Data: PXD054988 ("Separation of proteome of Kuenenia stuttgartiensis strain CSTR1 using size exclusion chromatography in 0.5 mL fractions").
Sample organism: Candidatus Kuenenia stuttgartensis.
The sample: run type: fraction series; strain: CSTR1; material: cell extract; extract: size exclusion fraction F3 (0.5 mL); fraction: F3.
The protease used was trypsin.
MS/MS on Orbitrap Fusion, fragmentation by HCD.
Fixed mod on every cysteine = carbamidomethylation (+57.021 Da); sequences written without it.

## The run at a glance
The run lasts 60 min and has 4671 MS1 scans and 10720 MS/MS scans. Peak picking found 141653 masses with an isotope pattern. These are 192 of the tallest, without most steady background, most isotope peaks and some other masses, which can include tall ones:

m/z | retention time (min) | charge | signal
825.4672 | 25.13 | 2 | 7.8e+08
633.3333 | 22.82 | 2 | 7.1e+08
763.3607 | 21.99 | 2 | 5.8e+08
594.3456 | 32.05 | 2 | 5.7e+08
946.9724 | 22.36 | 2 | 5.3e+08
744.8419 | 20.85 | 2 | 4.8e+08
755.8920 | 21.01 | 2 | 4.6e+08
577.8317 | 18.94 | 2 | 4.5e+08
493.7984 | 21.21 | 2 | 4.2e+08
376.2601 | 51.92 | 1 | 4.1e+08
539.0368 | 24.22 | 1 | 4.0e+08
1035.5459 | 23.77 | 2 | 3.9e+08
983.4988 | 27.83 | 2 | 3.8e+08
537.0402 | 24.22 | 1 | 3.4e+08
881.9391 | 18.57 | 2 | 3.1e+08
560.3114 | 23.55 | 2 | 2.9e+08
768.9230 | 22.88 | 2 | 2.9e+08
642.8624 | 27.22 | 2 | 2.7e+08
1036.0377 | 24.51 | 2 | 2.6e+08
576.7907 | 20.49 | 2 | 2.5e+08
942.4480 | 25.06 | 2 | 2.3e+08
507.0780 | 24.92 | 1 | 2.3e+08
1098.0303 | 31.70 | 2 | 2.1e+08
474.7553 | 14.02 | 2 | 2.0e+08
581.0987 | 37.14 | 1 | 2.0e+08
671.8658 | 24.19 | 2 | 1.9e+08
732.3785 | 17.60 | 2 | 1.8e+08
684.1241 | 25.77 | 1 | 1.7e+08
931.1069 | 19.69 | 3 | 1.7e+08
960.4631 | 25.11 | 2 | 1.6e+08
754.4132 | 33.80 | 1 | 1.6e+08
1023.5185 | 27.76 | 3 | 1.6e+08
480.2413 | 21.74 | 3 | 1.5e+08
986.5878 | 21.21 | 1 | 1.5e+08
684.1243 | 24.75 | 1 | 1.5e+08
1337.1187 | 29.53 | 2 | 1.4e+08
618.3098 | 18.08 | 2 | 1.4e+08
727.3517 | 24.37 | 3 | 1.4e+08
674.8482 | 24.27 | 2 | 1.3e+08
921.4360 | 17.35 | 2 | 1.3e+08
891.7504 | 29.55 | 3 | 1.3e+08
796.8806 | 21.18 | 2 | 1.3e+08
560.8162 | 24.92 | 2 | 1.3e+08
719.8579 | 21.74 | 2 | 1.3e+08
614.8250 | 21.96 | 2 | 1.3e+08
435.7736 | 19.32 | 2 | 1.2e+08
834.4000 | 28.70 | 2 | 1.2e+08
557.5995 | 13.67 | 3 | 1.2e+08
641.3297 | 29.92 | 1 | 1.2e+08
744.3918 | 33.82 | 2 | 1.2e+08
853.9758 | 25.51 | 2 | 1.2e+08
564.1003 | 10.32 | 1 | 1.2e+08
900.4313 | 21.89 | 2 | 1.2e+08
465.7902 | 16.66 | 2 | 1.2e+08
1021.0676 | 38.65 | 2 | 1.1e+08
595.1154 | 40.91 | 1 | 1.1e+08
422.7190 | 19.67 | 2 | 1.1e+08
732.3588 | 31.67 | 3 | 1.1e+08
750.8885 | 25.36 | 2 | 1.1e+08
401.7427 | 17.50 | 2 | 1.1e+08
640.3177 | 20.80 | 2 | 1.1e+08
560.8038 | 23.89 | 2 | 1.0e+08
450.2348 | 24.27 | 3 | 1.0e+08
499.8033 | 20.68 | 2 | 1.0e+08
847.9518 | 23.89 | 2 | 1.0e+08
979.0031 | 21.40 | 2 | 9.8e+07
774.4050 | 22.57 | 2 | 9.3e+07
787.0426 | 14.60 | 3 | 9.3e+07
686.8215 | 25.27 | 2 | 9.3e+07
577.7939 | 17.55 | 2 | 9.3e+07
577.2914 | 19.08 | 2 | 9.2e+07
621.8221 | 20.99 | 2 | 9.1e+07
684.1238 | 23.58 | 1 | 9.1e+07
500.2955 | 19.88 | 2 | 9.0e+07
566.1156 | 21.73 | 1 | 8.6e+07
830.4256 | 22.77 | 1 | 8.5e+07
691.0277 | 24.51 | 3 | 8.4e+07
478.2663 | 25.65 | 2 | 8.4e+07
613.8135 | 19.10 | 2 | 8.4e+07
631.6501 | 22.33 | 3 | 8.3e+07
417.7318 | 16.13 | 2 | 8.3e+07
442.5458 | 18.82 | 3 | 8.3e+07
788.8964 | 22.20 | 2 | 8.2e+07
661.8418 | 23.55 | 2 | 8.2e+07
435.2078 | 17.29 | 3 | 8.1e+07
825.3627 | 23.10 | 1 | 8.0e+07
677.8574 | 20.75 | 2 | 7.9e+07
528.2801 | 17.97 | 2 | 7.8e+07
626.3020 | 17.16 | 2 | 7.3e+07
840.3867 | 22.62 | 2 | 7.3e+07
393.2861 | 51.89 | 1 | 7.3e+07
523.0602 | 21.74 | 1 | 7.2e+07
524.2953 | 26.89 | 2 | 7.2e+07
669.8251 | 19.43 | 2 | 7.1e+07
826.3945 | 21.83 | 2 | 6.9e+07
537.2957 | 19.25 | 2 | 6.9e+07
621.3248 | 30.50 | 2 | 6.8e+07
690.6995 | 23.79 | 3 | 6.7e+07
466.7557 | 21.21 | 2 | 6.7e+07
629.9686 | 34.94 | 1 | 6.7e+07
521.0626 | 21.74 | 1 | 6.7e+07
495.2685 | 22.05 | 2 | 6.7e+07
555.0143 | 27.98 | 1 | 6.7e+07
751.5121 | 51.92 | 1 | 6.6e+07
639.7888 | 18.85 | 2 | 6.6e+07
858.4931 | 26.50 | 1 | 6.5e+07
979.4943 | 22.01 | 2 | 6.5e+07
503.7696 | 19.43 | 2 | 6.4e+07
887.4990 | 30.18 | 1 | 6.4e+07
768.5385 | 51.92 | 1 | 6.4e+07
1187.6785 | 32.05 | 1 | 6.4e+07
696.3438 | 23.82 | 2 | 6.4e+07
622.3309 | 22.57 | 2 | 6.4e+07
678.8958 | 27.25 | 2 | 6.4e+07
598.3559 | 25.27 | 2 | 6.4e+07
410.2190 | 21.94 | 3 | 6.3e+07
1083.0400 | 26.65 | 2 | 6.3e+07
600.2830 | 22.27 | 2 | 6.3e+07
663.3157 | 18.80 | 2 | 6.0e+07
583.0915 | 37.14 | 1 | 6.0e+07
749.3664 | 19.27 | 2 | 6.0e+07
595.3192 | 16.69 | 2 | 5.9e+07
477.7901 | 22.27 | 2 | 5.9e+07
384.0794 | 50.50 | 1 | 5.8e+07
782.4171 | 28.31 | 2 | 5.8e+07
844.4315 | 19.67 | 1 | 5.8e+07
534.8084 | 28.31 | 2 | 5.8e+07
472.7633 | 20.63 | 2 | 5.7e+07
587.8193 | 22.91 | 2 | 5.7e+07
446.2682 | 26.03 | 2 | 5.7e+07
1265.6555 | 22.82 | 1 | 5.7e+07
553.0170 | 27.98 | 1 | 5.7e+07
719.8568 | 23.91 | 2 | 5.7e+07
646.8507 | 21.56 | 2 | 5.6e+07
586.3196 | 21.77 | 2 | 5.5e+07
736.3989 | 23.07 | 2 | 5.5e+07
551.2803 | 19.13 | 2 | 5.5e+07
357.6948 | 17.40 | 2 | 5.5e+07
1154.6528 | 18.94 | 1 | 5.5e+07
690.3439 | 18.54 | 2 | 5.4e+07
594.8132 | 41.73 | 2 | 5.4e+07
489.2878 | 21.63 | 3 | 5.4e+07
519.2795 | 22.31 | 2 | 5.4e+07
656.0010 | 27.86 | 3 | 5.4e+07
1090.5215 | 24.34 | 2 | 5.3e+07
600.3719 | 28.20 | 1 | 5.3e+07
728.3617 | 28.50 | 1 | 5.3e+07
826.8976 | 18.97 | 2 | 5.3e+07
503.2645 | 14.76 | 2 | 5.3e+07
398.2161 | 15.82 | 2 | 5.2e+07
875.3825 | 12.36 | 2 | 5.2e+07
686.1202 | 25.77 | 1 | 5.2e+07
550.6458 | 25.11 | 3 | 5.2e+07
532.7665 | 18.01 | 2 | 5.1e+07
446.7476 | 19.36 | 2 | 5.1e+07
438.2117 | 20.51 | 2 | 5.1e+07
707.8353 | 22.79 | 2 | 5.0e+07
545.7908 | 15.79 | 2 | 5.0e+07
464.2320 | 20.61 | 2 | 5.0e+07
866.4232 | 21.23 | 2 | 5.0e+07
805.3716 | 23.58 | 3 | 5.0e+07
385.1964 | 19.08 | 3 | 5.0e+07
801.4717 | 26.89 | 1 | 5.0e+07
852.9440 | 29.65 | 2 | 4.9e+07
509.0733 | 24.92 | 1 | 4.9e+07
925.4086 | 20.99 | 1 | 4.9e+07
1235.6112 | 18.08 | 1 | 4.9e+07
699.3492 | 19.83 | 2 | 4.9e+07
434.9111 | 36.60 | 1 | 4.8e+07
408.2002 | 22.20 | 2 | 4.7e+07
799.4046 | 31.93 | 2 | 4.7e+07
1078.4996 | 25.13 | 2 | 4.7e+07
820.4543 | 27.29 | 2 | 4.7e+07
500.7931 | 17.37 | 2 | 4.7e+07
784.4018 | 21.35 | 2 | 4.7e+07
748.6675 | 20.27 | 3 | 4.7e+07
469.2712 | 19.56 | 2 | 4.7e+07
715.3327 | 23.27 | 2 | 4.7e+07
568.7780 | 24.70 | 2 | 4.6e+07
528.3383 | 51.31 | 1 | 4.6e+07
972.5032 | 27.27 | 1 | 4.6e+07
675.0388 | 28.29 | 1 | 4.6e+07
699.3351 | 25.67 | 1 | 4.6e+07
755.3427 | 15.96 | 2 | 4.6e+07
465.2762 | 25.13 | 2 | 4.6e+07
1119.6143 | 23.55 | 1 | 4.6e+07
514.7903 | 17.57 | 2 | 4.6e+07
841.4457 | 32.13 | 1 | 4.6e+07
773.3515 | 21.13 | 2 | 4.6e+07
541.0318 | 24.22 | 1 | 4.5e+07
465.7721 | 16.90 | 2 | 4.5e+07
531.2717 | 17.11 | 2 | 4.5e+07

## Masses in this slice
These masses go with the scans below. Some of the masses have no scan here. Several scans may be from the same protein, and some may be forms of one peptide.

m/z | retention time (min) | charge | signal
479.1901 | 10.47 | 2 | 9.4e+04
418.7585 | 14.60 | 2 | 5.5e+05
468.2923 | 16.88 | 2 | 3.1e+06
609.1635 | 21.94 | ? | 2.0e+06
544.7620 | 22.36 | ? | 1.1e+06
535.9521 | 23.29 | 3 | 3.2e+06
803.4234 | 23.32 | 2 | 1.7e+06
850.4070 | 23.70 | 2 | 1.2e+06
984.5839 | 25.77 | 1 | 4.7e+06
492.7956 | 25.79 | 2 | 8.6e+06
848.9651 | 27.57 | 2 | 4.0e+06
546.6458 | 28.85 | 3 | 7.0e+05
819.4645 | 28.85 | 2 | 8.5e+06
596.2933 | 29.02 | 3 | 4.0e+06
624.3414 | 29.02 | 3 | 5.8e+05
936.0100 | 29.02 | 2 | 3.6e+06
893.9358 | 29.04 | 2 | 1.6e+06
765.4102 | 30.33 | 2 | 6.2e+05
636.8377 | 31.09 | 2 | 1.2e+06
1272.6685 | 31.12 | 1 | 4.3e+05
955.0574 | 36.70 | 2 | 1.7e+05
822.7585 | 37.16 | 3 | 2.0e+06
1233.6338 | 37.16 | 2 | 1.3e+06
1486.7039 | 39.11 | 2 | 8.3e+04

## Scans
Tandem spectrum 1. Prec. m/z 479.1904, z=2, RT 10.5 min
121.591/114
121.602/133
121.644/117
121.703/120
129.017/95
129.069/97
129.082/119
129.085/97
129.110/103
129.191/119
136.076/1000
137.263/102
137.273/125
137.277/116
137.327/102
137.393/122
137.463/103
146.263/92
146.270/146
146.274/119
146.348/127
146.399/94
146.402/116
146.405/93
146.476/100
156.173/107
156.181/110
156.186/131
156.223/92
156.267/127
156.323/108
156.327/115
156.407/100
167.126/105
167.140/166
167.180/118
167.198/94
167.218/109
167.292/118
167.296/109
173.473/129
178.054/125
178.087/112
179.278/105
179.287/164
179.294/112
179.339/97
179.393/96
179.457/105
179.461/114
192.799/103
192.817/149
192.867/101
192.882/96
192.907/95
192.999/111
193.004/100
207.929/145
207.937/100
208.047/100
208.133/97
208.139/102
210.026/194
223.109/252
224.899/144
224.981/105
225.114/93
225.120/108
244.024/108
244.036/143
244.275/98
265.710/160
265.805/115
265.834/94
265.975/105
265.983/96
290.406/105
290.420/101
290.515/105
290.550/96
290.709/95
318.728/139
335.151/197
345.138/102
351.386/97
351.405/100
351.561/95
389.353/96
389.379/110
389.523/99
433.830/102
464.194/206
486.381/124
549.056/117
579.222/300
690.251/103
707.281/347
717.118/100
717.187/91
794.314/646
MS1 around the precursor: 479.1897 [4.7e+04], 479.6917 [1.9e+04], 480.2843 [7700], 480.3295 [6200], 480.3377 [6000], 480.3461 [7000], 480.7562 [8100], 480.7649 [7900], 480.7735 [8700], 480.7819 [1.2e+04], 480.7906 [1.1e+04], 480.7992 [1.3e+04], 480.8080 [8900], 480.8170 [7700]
Interpreted peaks:
* 335.151 = y2
* 464.194 = y3
* 579.222 = y4
* 707.281 = y5
* 794.314 = y6
* 690.251 = y5-NH3
* 345.138 = y5-H2O++
* 223.109 = a2
* 136.076 = imm(Y)
What it could be:
1) YSQDECR (confident, 99%)
From: DNA-directed RNA polymerase subunit beta (rpoB, Q1Q128, Kuenenia stuttgartiensis)

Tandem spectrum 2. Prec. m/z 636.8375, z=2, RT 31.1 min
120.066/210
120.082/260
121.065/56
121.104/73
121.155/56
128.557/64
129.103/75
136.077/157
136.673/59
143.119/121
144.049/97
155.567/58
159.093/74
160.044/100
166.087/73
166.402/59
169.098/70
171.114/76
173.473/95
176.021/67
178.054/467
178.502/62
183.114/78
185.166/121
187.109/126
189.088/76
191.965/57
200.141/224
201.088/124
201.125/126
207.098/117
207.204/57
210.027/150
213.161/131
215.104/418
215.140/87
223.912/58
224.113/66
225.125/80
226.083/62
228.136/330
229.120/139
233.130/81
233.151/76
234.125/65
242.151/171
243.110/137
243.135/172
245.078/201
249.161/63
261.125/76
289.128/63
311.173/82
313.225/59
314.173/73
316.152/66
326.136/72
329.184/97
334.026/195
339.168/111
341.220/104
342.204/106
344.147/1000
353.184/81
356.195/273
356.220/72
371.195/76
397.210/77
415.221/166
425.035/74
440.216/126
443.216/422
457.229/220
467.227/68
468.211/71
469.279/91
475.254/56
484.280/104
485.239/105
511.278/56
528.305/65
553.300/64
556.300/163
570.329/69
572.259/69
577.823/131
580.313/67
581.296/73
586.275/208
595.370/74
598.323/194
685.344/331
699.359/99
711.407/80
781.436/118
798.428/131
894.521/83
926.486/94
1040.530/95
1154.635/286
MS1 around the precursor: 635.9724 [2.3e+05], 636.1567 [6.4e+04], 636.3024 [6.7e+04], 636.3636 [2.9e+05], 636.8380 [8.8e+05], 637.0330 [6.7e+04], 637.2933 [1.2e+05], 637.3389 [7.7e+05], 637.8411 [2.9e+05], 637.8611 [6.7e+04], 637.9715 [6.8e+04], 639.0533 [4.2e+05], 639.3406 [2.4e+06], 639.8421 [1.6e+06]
Interpreted peaks:
* 120.066 = y1
* 233.151 = y2
* 475.254 = y4
* 215.104 = b2
* 344.147 = b3
* 443.216 = b4
* 556.300 = b5
* 685.344 = b6
* 798.428 = b7
* 926.486 = b8
* 1040.530 = b9
* 215.140 = y2-H2O
* 329.184 = y3-H2O
* 570.329 = y5-H2O
* 326.136 = b3-H2O
* 187.109 = a2
* 316.152 = a3
* 415.221 = a4
* 528.305 = a5
* 342.204 = int EVI
* 353.184 = int ELQ-H2O
* 356.195 = int LQN
* 356.220 = int IEL
* 371.195 = int ELQ
* 457.229 = int DEVI
* 469.279 = int LQNL
* 484.280 = int IELQ
* 485.239 = int ELQN
What it could be:
1) VDEVIELQNLT (confident, 99%)
From: DNA-directed RNA polymerase subunit beta (rpoB, Q1Q128, Kuenenia stuttgartiensis)

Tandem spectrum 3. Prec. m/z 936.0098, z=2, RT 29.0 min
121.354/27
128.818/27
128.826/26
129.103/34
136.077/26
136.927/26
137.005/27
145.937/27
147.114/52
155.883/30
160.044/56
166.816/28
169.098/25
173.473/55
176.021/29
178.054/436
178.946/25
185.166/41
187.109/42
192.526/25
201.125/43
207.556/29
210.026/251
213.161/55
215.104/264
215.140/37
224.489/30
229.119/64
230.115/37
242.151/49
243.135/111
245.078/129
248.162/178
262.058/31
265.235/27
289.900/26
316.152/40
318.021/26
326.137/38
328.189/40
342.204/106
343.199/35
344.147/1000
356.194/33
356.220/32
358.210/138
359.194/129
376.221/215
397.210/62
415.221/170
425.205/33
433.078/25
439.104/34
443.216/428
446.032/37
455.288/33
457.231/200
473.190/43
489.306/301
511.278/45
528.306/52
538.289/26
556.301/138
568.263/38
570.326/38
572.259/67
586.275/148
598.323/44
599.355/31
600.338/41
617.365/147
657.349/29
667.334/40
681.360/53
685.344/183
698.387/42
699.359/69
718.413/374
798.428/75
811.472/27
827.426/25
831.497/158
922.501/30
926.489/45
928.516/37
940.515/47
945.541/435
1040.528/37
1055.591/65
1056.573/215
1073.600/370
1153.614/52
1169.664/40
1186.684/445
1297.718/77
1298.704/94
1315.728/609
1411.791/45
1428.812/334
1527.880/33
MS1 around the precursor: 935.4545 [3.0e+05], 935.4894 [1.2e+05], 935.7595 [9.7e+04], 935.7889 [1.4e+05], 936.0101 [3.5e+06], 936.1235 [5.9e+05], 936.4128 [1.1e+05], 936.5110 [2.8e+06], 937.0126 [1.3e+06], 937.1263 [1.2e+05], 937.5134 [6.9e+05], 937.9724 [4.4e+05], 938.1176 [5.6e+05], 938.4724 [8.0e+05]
Compared with scan 2, the neutral mass is about 598.34 Da heavier. Recurring here: scan 2's b2, b3, b4, b5, b6, b7, b8 and b9. Shifted by that mass: scan 2's y1 to 718.413 (y6 here), y2 to 831.497 (y7 here), y4 to 1073.600 (y9 here).
Interpreted peaks:
* 147.114 = y1
* 248.162 = y2
* 376.221 = y3
* 489.306 = y4
* 617.365 = y5
* 718.413 = y6
* 831.497 = y7
* 945.541 = y8
* 1073.600 = y9
* 1186.684 = y10
* 1315.728 = y11
* 1428.812 = y12
* 1527.880 = y13
* 215.104 = b2
* 344.147 = b3
* 443.216 = b4
* 556.301 = b5
* 685.344 = b6
* 798.428 = b7
* 926.489 = b8
* 1040.528 = b9
* 1153.614 = b10
* 129.103 = y1-H2O
* 358.210 = y3-H2O
* 359.194 = y3-NH3
* 599.355 = y5-H2O
* 600.338 = y5-NH3
* 928.516 = y8-NH3
* 1055.591 = y9-H2O
* 1056.573 = y9-NH3
* 1169.664 = y10-NH3
* 1297.718 = y11-H2O
* 1298.704 = y11-NH3
* 1411.791 = y12-NH3
* 326.137 = b3-H2O
* 425.205 = b4-H2O
* 538.289 = b5-H2O
* 667.334 = b6-H2O
* 187.109 = a2
* 316.152 = a3
* 415.221 = a4
* 528.306 = a5
* 657.349 = a6
* 185.166 = int VI-CO
* 201.125 = int EV-CO
* 213.161 = int VI
* 215.140 = int LT
* 229.119 = int EV
* 230.115 = int TQ
* 242.151 = int LQ
* 243.135 = int IE
* 245.078 = int DE
* 342.204 = int EVI
* 343.199 = int LTQ
* 356.194 = int LQN
* 356.220 = int IEL
* 455.288 = int VIEL
* 457.231 = int DEVI
What it could be:
1) VDEVIELQNLTQIQTK (confident, 99%)
From: DNA-directed RNA polymerase subunit beta (rpoB, Q1Q128, Kuenenia stuttgartiensis)

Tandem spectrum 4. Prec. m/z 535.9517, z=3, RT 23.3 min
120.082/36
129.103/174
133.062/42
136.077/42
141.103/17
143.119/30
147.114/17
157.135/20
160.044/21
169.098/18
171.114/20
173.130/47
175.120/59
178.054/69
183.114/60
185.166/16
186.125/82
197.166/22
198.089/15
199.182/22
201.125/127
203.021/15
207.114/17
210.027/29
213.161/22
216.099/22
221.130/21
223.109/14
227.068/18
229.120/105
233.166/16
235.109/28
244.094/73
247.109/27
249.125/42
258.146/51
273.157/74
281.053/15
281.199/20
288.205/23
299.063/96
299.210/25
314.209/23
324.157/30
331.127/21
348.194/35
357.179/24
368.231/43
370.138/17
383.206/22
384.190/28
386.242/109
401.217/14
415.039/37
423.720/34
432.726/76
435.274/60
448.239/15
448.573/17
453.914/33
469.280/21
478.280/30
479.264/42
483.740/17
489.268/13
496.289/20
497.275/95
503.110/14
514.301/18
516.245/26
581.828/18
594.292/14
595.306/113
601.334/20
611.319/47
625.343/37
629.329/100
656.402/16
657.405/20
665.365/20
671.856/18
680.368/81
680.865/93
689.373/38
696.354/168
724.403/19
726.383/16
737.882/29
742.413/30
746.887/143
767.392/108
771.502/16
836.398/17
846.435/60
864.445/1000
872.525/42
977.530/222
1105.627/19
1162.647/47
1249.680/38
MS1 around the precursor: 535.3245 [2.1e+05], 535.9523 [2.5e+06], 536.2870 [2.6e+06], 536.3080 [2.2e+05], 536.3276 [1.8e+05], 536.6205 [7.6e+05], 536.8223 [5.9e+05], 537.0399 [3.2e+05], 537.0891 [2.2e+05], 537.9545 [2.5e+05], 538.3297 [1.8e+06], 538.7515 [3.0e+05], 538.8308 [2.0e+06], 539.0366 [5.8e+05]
Interpreted peaks:
* 175.120 = y1
* 288.205 = y2
* 435.274 = y3
* 595.306 = y4
* 696.354 = y5
* 767.392 = y6
* 864.445 = y7
* 432.726 = y7++
* 977.530 = y8
* 489.268 = y8++
* 1105.627 = y9
* 1162.647 = y10
* 581.828 = y10++
* 1249.680 = y11
* 625.343 = y11++
* 689.373 = y12++
* 746.887 = y13++
* 229.120 = b2
* 357.179 = b3
* 629.329 = b6
* 742.413 = b7
* 846.435 = y7-H2O
* 423.720 = y7-H2O++
* 680.368 = y12-H2O++
* 680.865 = y12-NH3++
* 737.882 = y13-H2O++
* 611.319 = b6-H2O
* 724.403 = b7-H2O
* 497.275 = b10-H2O++
* 201.125 = a2
* 601.334 = a6
* 141.103 = int PA-CO
* 169.098 = int PA
* 186.125 = int GK
* 198.089 = int QS-H2O
* 216.099 = int QS
* 244.094 = int DQ
* 273.157 = int SGK
* 299.210 = int GKL
* 331.127 = int DQS
* 386.242 = int SGKL
* 401.217 = int QSGK
* 120.082 = imm(F)
What it could be:
1) IDQSGKLPATCFLR (confident, 99%)
From: DNA-directed RNA polymerase subunit beta (rpoB, Q1Q128, Kuenenia stuttgartiensis)

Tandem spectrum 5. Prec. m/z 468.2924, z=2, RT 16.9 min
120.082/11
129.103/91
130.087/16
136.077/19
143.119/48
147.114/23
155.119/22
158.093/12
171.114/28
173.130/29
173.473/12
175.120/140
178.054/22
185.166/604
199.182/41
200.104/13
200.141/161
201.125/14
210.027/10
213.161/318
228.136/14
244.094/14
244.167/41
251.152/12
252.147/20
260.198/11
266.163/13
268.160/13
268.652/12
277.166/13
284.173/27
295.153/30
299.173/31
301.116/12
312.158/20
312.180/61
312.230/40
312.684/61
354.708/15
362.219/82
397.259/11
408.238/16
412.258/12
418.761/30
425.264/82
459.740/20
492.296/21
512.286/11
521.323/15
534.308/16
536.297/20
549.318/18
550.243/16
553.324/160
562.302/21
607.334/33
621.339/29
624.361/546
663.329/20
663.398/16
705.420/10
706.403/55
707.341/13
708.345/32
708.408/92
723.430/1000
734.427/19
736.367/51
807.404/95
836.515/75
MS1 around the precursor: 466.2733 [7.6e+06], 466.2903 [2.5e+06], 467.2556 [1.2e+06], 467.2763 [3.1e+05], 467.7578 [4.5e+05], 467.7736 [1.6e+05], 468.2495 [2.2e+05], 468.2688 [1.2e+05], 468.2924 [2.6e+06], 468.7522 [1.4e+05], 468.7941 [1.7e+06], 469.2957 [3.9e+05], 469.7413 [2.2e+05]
Interpreted peaks:
* 175.120 = y1
* 312.180 = y2
* 425.264 = y3
* 553.324 = y4
* 277.166 = y4++
* 624.361 = y5
* 312.684 = y5++
* 723.430 = y6
* 362.219 = y6++
* 836.515 = y7
* 418.761 = y7++
* 213.161 = b2
* 312.230 = b3
* 158.093 = y1-NH3
* 295.153 = y2-NH3
* 408.238 = y3-NH3
* 536.297 = y4-NH3
* 268.652 = y4-NH3++
* 607.334 = y5-NH3
* 706.403 = y6-NH3
* 185.166 = a2
* 143.119 = int VA-CO
* 171.114 = int VA
* 200.104 = int AQ
* 251.152 = int LH
* 299.173 = int VAQ
* 412.258 = int IVAQ
What it could be:
1) VIVAQLHR (confident, 99%)
From: DNA-directed RNA polymerase subunit beta (rpoB, Q1Q128, Kuenenia stuttgartiensis)

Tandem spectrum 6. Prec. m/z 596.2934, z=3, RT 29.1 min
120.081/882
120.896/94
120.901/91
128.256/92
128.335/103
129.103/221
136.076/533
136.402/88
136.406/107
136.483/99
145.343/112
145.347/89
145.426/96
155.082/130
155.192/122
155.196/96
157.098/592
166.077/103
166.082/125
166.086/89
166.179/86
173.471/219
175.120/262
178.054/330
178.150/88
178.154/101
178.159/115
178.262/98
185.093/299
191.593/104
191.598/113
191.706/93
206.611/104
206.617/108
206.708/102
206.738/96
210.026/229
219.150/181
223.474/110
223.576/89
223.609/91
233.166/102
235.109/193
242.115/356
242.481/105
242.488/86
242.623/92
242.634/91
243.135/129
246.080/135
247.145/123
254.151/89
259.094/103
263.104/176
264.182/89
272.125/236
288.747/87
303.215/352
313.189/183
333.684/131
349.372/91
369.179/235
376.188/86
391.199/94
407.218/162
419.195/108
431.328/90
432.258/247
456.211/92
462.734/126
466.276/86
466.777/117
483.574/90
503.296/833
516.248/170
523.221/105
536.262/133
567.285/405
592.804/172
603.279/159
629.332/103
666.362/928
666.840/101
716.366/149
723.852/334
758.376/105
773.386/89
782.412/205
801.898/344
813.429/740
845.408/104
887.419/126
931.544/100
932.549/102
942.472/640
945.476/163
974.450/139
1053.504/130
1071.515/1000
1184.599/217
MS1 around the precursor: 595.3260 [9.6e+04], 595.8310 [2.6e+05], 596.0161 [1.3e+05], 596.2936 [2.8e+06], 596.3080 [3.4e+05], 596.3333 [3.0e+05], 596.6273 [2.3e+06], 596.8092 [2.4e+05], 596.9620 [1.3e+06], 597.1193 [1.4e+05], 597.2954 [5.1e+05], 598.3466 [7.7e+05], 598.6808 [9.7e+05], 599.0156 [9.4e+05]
Interpreted peaks:
* 175.120 = y1
* 303.215 = y2
* 432.258 = y3
* 503.296 = y4
* 666.362 = y5
* 333.684 = y5++
* 813.429 = y6
* 407.218 = y6++
* 942.472 = y7
* 1071.515 = y8
* 536.262 = y8++
* 1184.599 = y9
* 592.804 = y9++
* 723.852 = y11++
* 773.386 = y12++
* 801.898 = y13++
* 567.285 = y14+++
* 185.093 = b2
* 242.115 = b3
* 456.211 = b5
* 603.279 = b6
* 716.366 = b7
* 845.408 = b8
* 974.450 = b9
* 462.734 = y7-H2O++
* 1053.504 = y8-H2O
* 157.098 = a2
* 155.082 = int PG
* 235.109 = int YA
* 243.135 = int IE
* 254.151 = int PGV
* 259.094 = int EE
* 263.104 = int DF
* 272.125 = int GVD
* 369.179 = int PGVD
* 376.188 = int DFI
* 419.195 = int GVDF
* 516.248 = int PGVDF
* 629.332 = int PGVDFI
* 120.081 = imm(F)
* 136.076 = imm(Y)
What it could be:
1) SPGVDFIEEFYAEKR (confident, 99%)
From: DNA-directed RNA polymerase subunit beta (rpoB, Q1Q128, Kuenenia stuttgartiensis)

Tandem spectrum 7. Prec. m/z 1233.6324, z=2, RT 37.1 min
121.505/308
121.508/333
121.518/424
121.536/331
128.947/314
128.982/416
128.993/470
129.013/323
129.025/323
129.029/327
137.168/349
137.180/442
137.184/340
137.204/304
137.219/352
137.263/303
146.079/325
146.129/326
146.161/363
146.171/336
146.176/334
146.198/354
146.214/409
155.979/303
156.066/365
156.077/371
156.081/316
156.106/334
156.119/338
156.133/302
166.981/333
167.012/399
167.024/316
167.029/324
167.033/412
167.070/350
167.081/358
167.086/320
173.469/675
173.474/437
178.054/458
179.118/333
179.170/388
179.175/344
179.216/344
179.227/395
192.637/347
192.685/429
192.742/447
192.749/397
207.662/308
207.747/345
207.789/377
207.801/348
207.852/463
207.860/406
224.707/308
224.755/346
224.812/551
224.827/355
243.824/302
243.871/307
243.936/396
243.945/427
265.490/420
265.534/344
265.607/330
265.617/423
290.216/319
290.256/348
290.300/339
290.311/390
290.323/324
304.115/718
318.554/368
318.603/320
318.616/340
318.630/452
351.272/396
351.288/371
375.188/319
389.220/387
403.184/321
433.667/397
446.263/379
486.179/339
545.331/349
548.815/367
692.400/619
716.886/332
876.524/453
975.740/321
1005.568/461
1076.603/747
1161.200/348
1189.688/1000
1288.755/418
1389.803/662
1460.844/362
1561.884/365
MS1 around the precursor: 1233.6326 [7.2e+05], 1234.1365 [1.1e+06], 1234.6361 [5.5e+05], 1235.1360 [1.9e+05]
Interpreted peaks:
* 446.263 = y4
* 545.331 = y5
* 692.400 = y6
* 876.524 = y8
* 1005.568 = y9
* 1076.603 = y10
* 1189.688 = y11
* 1288.755 = y12
* 1389.803 = y13
* 1460.844 = y14
* 1561.884 = y15
* 304.115 = b3
* 403.184 = b4
* 375.188 = a4
What it could be:
1) TSDVAGDGTTTATVLAEAIFVEGLK (confident, 99%)
From: Chaperonin GroEL (groEL, Q1PXW0, Kuenenia stuttgartiensis)

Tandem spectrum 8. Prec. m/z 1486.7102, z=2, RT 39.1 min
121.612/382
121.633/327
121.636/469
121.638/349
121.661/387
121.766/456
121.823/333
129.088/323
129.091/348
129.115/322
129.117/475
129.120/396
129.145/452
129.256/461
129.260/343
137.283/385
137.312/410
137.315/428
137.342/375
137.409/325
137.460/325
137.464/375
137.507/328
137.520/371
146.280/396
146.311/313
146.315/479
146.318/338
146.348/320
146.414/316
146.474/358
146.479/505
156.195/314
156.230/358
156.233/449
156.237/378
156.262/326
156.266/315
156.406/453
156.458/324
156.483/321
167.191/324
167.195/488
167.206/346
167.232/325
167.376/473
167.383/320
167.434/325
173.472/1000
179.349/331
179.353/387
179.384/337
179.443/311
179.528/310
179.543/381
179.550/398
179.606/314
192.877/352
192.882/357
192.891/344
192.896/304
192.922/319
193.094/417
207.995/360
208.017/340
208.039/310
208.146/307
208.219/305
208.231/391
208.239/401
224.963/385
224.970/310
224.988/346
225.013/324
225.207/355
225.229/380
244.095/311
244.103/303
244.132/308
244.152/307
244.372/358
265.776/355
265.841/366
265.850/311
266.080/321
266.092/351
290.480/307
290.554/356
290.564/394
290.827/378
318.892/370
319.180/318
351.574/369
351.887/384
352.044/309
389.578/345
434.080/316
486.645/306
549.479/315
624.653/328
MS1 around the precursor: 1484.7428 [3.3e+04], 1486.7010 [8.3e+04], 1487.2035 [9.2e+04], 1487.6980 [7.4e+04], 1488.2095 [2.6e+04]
Interpreted peaks: no assignments
What it could be: unidentified

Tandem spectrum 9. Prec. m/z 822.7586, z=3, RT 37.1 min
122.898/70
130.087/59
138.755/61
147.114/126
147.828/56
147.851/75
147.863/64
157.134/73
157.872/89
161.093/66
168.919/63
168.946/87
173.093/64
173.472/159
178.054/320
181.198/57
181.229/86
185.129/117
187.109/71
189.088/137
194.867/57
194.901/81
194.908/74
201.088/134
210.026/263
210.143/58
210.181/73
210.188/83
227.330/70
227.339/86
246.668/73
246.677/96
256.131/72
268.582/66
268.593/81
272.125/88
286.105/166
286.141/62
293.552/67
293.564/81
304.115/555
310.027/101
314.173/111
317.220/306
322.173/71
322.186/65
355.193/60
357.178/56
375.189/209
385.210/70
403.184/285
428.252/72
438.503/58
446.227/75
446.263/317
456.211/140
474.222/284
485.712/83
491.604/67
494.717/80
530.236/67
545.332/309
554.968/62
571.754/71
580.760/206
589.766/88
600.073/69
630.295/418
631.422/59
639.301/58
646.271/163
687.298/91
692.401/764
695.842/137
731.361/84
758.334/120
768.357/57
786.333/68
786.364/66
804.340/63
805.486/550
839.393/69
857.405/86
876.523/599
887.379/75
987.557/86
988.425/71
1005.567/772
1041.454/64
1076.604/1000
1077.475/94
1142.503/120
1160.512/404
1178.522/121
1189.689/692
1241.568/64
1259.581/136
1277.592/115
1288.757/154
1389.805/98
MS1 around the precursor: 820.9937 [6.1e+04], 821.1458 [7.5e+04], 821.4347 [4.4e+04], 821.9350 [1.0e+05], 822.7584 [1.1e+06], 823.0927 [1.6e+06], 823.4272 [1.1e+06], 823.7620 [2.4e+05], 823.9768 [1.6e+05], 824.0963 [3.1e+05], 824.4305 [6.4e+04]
The same neutral mass as scan 7, in a different charge state and at about the same time. Recurring here: that scan's y5, y6, y8, y9, y10, y11, y12 and y13.
Interpreted peaks:
* 147.114 = y1
* 317.220 = y3
* 446.263 = y4
* 545.332 = y5
* 692.401 = y6
* 805.486 = y7
* 876.523 = y8
* 1005.567 = y9
* 1076.604 = y10
* 1189.689 = y11
* 1288.757 = y12
* 1389.805 = y13
* 189.088 = b2
* 304.115 = b3
* 403.184 = b4
* 474.222 = b5
* 646.271 = b7
* 804.340 = b9
* 1077.475 = b12
* 1178.522 = b13
* 1277.592 = b14
* 130.087 = y1-NH3
* 428.252 = y4-H2O
* 987.557 = y9-H2O
* 286.105 = b3-H2O
* 456.211 = b5-H2O
* 786.333 = b9-H2O
* 887.379 = b10-H2O
* 988.425 = b11-H2O
* 1160.512 = b13-H2O
* 1259.581 = b14-H2O
* 161.093 = a2
* 375.189 = a4
* 446.227 = a5
* 157.134 = int LA-CO
* 173.093 = int TA
* 185.129 = int LA
* 201.088 = int AE
* 272.125 = int AEA
* 286.141 = int DVA
* 314.173 = int LAE
* 385.210 = int LAEA
What it could be:
1) TSDVAGDGTTTATVLAEAIFVEGLK (confident, 99%)
From: Chaperonin GroEL (groEL, Q1PXW0, Kuenenia stuttgartiensis)

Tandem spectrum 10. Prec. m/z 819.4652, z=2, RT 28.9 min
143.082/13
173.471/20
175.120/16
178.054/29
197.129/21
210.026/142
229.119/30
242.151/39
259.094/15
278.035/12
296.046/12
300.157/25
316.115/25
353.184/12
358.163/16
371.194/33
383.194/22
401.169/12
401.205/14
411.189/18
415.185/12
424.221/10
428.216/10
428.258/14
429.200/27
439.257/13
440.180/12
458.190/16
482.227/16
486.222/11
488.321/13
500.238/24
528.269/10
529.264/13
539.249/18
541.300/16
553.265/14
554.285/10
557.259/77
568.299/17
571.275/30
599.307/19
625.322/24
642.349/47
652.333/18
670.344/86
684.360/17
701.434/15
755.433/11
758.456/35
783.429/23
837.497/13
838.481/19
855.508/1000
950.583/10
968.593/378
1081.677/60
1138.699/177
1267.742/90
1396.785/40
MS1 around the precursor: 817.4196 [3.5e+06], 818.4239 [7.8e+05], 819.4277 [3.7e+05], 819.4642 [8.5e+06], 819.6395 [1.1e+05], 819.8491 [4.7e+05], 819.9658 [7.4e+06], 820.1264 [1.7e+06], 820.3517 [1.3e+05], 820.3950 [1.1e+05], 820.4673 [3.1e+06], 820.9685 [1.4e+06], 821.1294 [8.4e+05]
Interpreted peaks:
* 175.120 = y1
* 488.321 = y4
* 701.434 = y7
* 758.456 = y8
* 855.508 = y9
* 428.258 = y9++
* 968.593 = y10
* 1081.677 = y11
* 1138.699 = y12
* 1267.742 = y13
* 1396.785 = y14
* 143.082 = b2
* 242.151 = b3
* 371.194 = b4
* 500.238 = b5
* 557.259 = b6
* 670.344 = b7
* 783.429 = b8
* 837.497 = y9-H2O
* 838.481 = y9-NH3
* 950.583 = y10-H2O
* 353.184 = b4-H2O
* 482.227 = b5-H2O
* 539.249 = b6-H2O
* 652.333 = b7-H2O
* 529.264 = a6
* 642.349 = a7
* 755.433 = a8
* 229.119 = int VE
* 259.094 = int EE
* 300.157 = int AVE
* 316.115 = int EEG
* 358.163 = int VEE
* 415.185 = int VEEG
* 429.200 = int AVEE
What it could be:
1) AAVEEGILPGGGVSLLR (confident, 99%)
From: Chaperonin GroEL (groEL, Q1PXW0, Kuenenia stuttgartiensis)

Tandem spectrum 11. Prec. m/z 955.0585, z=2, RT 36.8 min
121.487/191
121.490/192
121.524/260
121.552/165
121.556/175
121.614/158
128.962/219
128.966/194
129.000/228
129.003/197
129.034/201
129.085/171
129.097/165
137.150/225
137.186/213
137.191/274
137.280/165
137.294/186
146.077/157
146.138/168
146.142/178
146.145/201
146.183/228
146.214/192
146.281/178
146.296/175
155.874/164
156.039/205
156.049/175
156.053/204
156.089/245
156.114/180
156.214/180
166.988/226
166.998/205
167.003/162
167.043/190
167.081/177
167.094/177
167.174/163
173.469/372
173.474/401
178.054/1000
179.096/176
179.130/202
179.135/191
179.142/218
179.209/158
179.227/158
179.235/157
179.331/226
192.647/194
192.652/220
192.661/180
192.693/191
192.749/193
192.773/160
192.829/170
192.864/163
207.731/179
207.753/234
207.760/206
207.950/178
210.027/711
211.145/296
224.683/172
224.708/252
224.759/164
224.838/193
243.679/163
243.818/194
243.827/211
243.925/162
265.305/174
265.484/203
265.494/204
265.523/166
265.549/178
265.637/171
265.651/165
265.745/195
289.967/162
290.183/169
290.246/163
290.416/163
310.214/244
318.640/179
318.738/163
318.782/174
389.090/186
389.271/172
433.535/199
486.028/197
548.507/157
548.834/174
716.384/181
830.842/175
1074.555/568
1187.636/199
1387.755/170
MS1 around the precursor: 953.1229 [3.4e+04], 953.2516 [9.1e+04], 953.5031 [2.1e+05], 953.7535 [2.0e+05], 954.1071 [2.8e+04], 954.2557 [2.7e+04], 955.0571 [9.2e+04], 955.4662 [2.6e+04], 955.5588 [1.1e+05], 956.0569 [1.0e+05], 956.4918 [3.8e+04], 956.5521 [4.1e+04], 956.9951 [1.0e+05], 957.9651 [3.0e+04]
Interpreted peaks:
* 1074.555 = y9
* 1187.636 = y10
* 1387.755 = y12
* 211.145 = b2
* 310.214 = b3
What it could be:
1) LPVIVSLLPLTEQDMIK (tentative, 50%)
From: ATP-dependent Clp protease ATP-binding subunit ClpX (ClpX, Q1PWN7, Kuenenia stuttgartiensis), if the peptide is right

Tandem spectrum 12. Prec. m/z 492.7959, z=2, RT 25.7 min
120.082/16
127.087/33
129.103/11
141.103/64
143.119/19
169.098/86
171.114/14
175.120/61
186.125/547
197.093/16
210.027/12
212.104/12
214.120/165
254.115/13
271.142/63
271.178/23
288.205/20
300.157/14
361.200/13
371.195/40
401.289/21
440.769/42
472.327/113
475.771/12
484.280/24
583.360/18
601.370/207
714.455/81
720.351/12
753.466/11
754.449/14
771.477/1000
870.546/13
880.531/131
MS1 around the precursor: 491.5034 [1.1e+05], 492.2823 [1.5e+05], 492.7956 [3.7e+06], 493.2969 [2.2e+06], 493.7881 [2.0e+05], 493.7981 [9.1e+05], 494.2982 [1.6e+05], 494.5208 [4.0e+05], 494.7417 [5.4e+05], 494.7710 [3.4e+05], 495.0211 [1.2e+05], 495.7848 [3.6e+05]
Interpreted peaks:
* 175.120 = y1
* 288.205 = y2
* 401.289 = y3
* 472.327 = y4
* 601.370 = y5
* 714.455 = y6
* 771.477 = y7
* 870.546 = y8
* 214.120 = b2
* 271.142 = b3
* 271.178 = y2-NH3
* 583.360 = y5-H2O
* 753.466 = y7-H2O
* 754.449 = y7-NH3
* 197.093 = b2-NH3
* 254.115 = b3-NH3
* 186.125 = a2
* 484.280 = precursor-NH3++
* 143.119 = int GI-CO
* 171.114 = int GI
* 300.157 = int GIE
* 371.195 = int GIEA
What it could be:
1) NVGIEAILR (confident, 99%)
From: DNA-directed RNA polymerase subunit beta (rpoB, Q1Q128, Kuenenia stuttgartiensis)

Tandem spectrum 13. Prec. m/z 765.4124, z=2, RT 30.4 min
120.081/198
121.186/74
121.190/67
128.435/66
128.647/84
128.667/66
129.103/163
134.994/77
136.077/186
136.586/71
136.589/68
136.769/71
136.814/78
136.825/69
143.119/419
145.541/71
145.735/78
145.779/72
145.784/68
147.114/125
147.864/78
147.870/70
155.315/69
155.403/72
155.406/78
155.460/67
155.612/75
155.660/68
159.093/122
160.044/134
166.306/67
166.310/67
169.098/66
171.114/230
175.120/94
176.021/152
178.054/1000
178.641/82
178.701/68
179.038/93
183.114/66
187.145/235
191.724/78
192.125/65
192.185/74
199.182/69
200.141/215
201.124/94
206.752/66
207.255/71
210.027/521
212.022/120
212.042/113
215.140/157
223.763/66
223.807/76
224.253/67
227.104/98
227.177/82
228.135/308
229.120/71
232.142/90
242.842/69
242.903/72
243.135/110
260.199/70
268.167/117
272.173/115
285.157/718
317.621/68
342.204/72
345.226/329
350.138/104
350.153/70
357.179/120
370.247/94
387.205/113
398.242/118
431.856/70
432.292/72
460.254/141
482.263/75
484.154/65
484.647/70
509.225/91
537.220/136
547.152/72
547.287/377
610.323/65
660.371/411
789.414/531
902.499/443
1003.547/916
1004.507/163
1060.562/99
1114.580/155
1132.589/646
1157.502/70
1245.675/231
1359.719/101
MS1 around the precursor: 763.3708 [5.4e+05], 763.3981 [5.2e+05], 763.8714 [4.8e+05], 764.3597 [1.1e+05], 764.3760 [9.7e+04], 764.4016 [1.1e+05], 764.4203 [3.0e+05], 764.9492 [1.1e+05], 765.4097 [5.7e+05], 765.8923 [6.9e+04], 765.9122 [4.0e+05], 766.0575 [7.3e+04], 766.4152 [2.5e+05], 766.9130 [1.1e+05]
Interpreted peaks:
* 175.120 = y1
* 232.142 = y2
* 345.226 = y3
* 460.254 = y4
* 547.287 = y5
* 660.371 = y6
* 789.414 = y7
* 902.499 = y8
* 1003.547 = y9
* 1132.589 = y10
* 1245.675 = y11
* 1359.719 = y12
* 171.114 = b2
* 285.157 = b3
* 398.242 = b4
* 1114.580 = y10-H2O
* 610.323 = b6-H2O
* 143.119 = a2
* 370.247 = a4
* 357.179 = int NLE
What it could be:
1) GINLETLELSDLGR (confident, 99%)
From: Chaperonin GroEL (groEL, Q1PXW0, Kuenenia stuttgartiensis)

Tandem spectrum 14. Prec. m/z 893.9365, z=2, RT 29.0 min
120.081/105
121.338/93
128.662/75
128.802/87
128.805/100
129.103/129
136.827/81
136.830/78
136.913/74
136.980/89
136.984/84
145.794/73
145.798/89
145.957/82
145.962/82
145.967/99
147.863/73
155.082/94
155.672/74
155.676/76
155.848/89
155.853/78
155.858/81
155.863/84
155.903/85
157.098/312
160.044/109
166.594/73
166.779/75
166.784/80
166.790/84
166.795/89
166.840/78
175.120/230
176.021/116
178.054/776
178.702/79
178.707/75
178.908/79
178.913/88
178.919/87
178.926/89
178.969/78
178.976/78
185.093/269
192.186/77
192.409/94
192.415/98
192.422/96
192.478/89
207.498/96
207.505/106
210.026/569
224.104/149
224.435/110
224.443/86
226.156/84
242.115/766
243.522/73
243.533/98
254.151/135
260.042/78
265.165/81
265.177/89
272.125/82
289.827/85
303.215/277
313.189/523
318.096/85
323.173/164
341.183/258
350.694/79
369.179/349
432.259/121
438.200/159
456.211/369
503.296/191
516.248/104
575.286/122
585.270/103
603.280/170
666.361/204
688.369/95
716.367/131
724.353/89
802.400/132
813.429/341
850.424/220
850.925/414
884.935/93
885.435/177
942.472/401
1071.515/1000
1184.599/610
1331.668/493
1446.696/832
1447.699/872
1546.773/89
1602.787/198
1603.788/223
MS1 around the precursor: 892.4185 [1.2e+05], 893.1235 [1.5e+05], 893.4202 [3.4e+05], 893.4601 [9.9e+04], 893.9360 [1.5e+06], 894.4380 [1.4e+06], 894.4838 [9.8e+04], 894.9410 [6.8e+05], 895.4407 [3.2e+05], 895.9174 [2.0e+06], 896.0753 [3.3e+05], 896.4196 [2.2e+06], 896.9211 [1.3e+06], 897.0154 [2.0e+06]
The same neutral mass as scan 6, at another charge and at about the same time. The peaks in common include that scan's y2, y3, y4, y5, y6, y7, y8 and y9.
Interpreted peaks:
* 175.120 = y1
* 303.215 = y2
* 432.259 = y3
* 503.296 = y4
* 666.361 = y5
* 813.429 = y6
* 942.472 = y7
* 1071.515 = y8
* 1184.599 = y9
* 1331.668 = y10
* 1446.696 = y11
* 1602.787 = y13
* 850.424 = y14++
* 185.093 = b2
* 242.115 = b3
* 341.183 = b4
* 456.211 = b5
* 603.280 = b6
* 716.367 = b7
* 224.104 = b3-H2O
* 323.173 = b4-H2O
* 438.200 = b5-H2O
* 585.270 = b6-H2O
* 157.098 = a2
* 313.189 = a4
* 575.286 = a6
* 688.369 = a7
* 884.935 = precursor-H2O++
* 885.435 = precursor-NH3++
* 155.082 = int PG
* 254.151 = int PGV
* 272.125 = int GVD
* 369.179 = int PGVD
* 516.248 = int PGVDF
* 120.081 = imm(F)
* 850.925 = y14++ 13C
* 1447.699 = y11 13C
* 1603.788 = y13 13C
What it could be:
1) SPGVDFIEEFYAEKR (confident, 99%)
From: DNA-directed RNA polymerase subunit beta (rpoB, Q1Q128, Kuenenia stuttgartiensis)

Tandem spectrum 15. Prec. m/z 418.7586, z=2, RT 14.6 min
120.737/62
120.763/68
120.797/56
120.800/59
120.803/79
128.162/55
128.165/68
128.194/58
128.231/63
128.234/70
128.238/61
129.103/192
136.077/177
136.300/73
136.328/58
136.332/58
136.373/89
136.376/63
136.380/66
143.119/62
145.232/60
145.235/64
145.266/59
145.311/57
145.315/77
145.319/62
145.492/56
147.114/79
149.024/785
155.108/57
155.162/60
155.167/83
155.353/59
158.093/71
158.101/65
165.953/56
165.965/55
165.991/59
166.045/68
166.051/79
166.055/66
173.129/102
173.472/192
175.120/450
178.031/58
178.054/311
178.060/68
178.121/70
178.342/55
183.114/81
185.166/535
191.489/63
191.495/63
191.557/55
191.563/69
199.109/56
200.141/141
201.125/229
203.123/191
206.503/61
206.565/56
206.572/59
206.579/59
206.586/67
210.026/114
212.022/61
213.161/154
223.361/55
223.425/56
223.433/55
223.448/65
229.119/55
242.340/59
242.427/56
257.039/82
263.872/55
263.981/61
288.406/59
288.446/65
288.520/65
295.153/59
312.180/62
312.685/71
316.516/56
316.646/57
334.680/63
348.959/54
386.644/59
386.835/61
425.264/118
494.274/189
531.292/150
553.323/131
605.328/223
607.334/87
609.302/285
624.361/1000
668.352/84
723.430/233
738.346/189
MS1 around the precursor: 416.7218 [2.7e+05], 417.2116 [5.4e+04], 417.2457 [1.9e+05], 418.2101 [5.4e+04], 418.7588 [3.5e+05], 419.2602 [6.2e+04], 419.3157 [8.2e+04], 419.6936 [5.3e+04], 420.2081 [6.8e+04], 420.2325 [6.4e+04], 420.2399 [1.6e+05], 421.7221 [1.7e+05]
Compared with scan 5, the neutral mass is about 99.07 Da lighter. Shared peaks include scan 5's y1, y2, y3, y4, y5, y5++ and y6. Shifted by that mass: that scan's b3 to 213.161 (b2 here).
Interpreted peaks:
* 175.120 = y1
* 312.180 = y2
* 425.264 = y3
* 553.323 = y4
* 624.361 = y5
* 312.685 = y5++
* 723.430 = y6
* 213.161 = b2
* 158.093 = y1-NH3
* 295.153 = y2-NH3
* 607.334 = y5-NH3
* 185.166 = a2
What it could be:
1) IVAQLHR (confident, 99%)
From: DNA-directed RNA polymerase subunit beta (rpoB, Q1Q128, Kuenenia stuttgartiensis)

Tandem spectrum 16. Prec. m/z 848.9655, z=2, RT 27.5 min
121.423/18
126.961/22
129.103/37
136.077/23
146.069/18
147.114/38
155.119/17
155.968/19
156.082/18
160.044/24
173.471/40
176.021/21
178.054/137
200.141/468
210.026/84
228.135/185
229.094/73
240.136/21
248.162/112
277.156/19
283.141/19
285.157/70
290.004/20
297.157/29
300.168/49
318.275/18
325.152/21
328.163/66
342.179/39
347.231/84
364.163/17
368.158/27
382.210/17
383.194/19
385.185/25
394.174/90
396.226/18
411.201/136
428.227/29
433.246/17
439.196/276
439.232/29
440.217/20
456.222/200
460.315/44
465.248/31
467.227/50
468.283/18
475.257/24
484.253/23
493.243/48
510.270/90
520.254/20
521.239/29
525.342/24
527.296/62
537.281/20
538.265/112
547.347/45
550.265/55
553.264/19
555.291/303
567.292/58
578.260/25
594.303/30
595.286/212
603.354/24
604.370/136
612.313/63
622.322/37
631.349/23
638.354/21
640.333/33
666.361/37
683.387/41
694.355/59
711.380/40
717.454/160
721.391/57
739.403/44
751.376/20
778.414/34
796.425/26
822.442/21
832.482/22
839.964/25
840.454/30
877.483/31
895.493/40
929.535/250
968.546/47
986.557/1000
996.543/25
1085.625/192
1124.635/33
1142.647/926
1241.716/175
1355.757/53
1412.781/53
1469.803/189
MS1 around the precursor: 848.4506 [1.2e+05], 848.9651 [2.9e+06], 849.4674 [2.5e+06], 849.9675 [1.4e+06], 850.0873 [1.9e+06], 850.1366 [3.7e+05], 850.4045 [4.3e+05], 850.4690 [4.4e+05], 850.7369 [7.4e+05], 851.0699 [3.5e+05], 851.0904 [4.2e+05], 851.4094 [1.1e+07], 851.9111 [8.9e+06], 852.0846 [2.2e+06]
Interpreted peaks: no assignments
What it could be: none found

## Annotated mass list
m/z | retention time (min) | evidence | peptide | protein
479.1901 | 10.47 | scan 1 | YSQDECR | rpoB
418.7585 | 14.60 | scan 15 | IVAQLHR | rpoB
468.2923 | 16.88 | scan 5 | VIVAQLHR | rpoB
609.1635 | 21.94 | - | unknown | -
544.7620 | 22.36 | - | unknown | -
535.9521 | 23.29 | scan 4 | IDQSGKLPATCFLR | rpoB
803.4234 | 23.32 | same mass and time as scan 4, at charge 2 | IDQSGKLPATCFLR | rpoB
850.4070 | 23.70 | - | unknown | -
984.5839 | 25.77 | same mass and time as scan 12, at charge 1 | NVGIEAILR | rpoB
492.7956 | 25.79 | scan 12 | NVGIEAILR | rpoB
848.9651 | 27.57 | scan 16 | unknown | -
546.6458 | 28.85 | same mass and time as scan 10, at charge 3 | AAVEEGILPGGGVSLLR | groEL
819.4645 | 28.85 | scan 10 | AAVEEGILPGGGVSLLR | groEL
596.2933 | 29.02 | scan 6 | SPGVDFIEEFYAEKR | rpoB
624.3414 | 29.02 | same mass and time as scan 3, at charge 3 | VDEVIELQNLTQIQTK | rpoB
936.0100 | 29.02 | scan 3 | VDEVIELQNLTQIQTK | rpoB
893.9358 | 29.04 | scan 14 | SPGVDFIEEFYAEKR | rpoB
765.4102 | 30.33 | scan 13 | GINLETLELSDLGR | groEL
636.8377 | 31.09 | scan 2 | VDEVIELQNLT | rpoB
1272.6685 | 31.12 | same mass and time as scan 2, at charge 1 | VDEVIELQNLT | rpoB
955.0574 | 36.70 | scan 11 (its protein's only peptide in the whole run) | LPVIVSLLPLTEQDMIK (only a guess) | ClpX, if the peptide is right (rests on one peptide)
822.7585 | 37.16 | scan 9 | TSDVAGDGTTTATVLAEAIFVEGLK | groEL
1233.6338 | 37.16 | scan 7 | TSDVAGDGTTTATVLAEAIFVEGLK | groEL
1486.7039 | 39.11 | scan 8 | unknown | -

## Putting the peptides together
- Scans 1, 2, 3, 4, 5, 6, 12, 14 and 15: 8 peptides of DNA-directed RNA polymerase subunit beta (rpoB, Q1Q128, Kuenenia stuttgartiensis). These scans cover residues 9-24, 41-49, 75-81, 129-151 and 179-192 of its 1230 residues.
- Scans 7, 9, 10 and 13: 3 peptides of Chaperonin GroEL (groEL, Q1PXW0, Kuenenia stuttgartiensis). These scans cover residues 123-147, 348-361 and 447-463 of its 587 residues.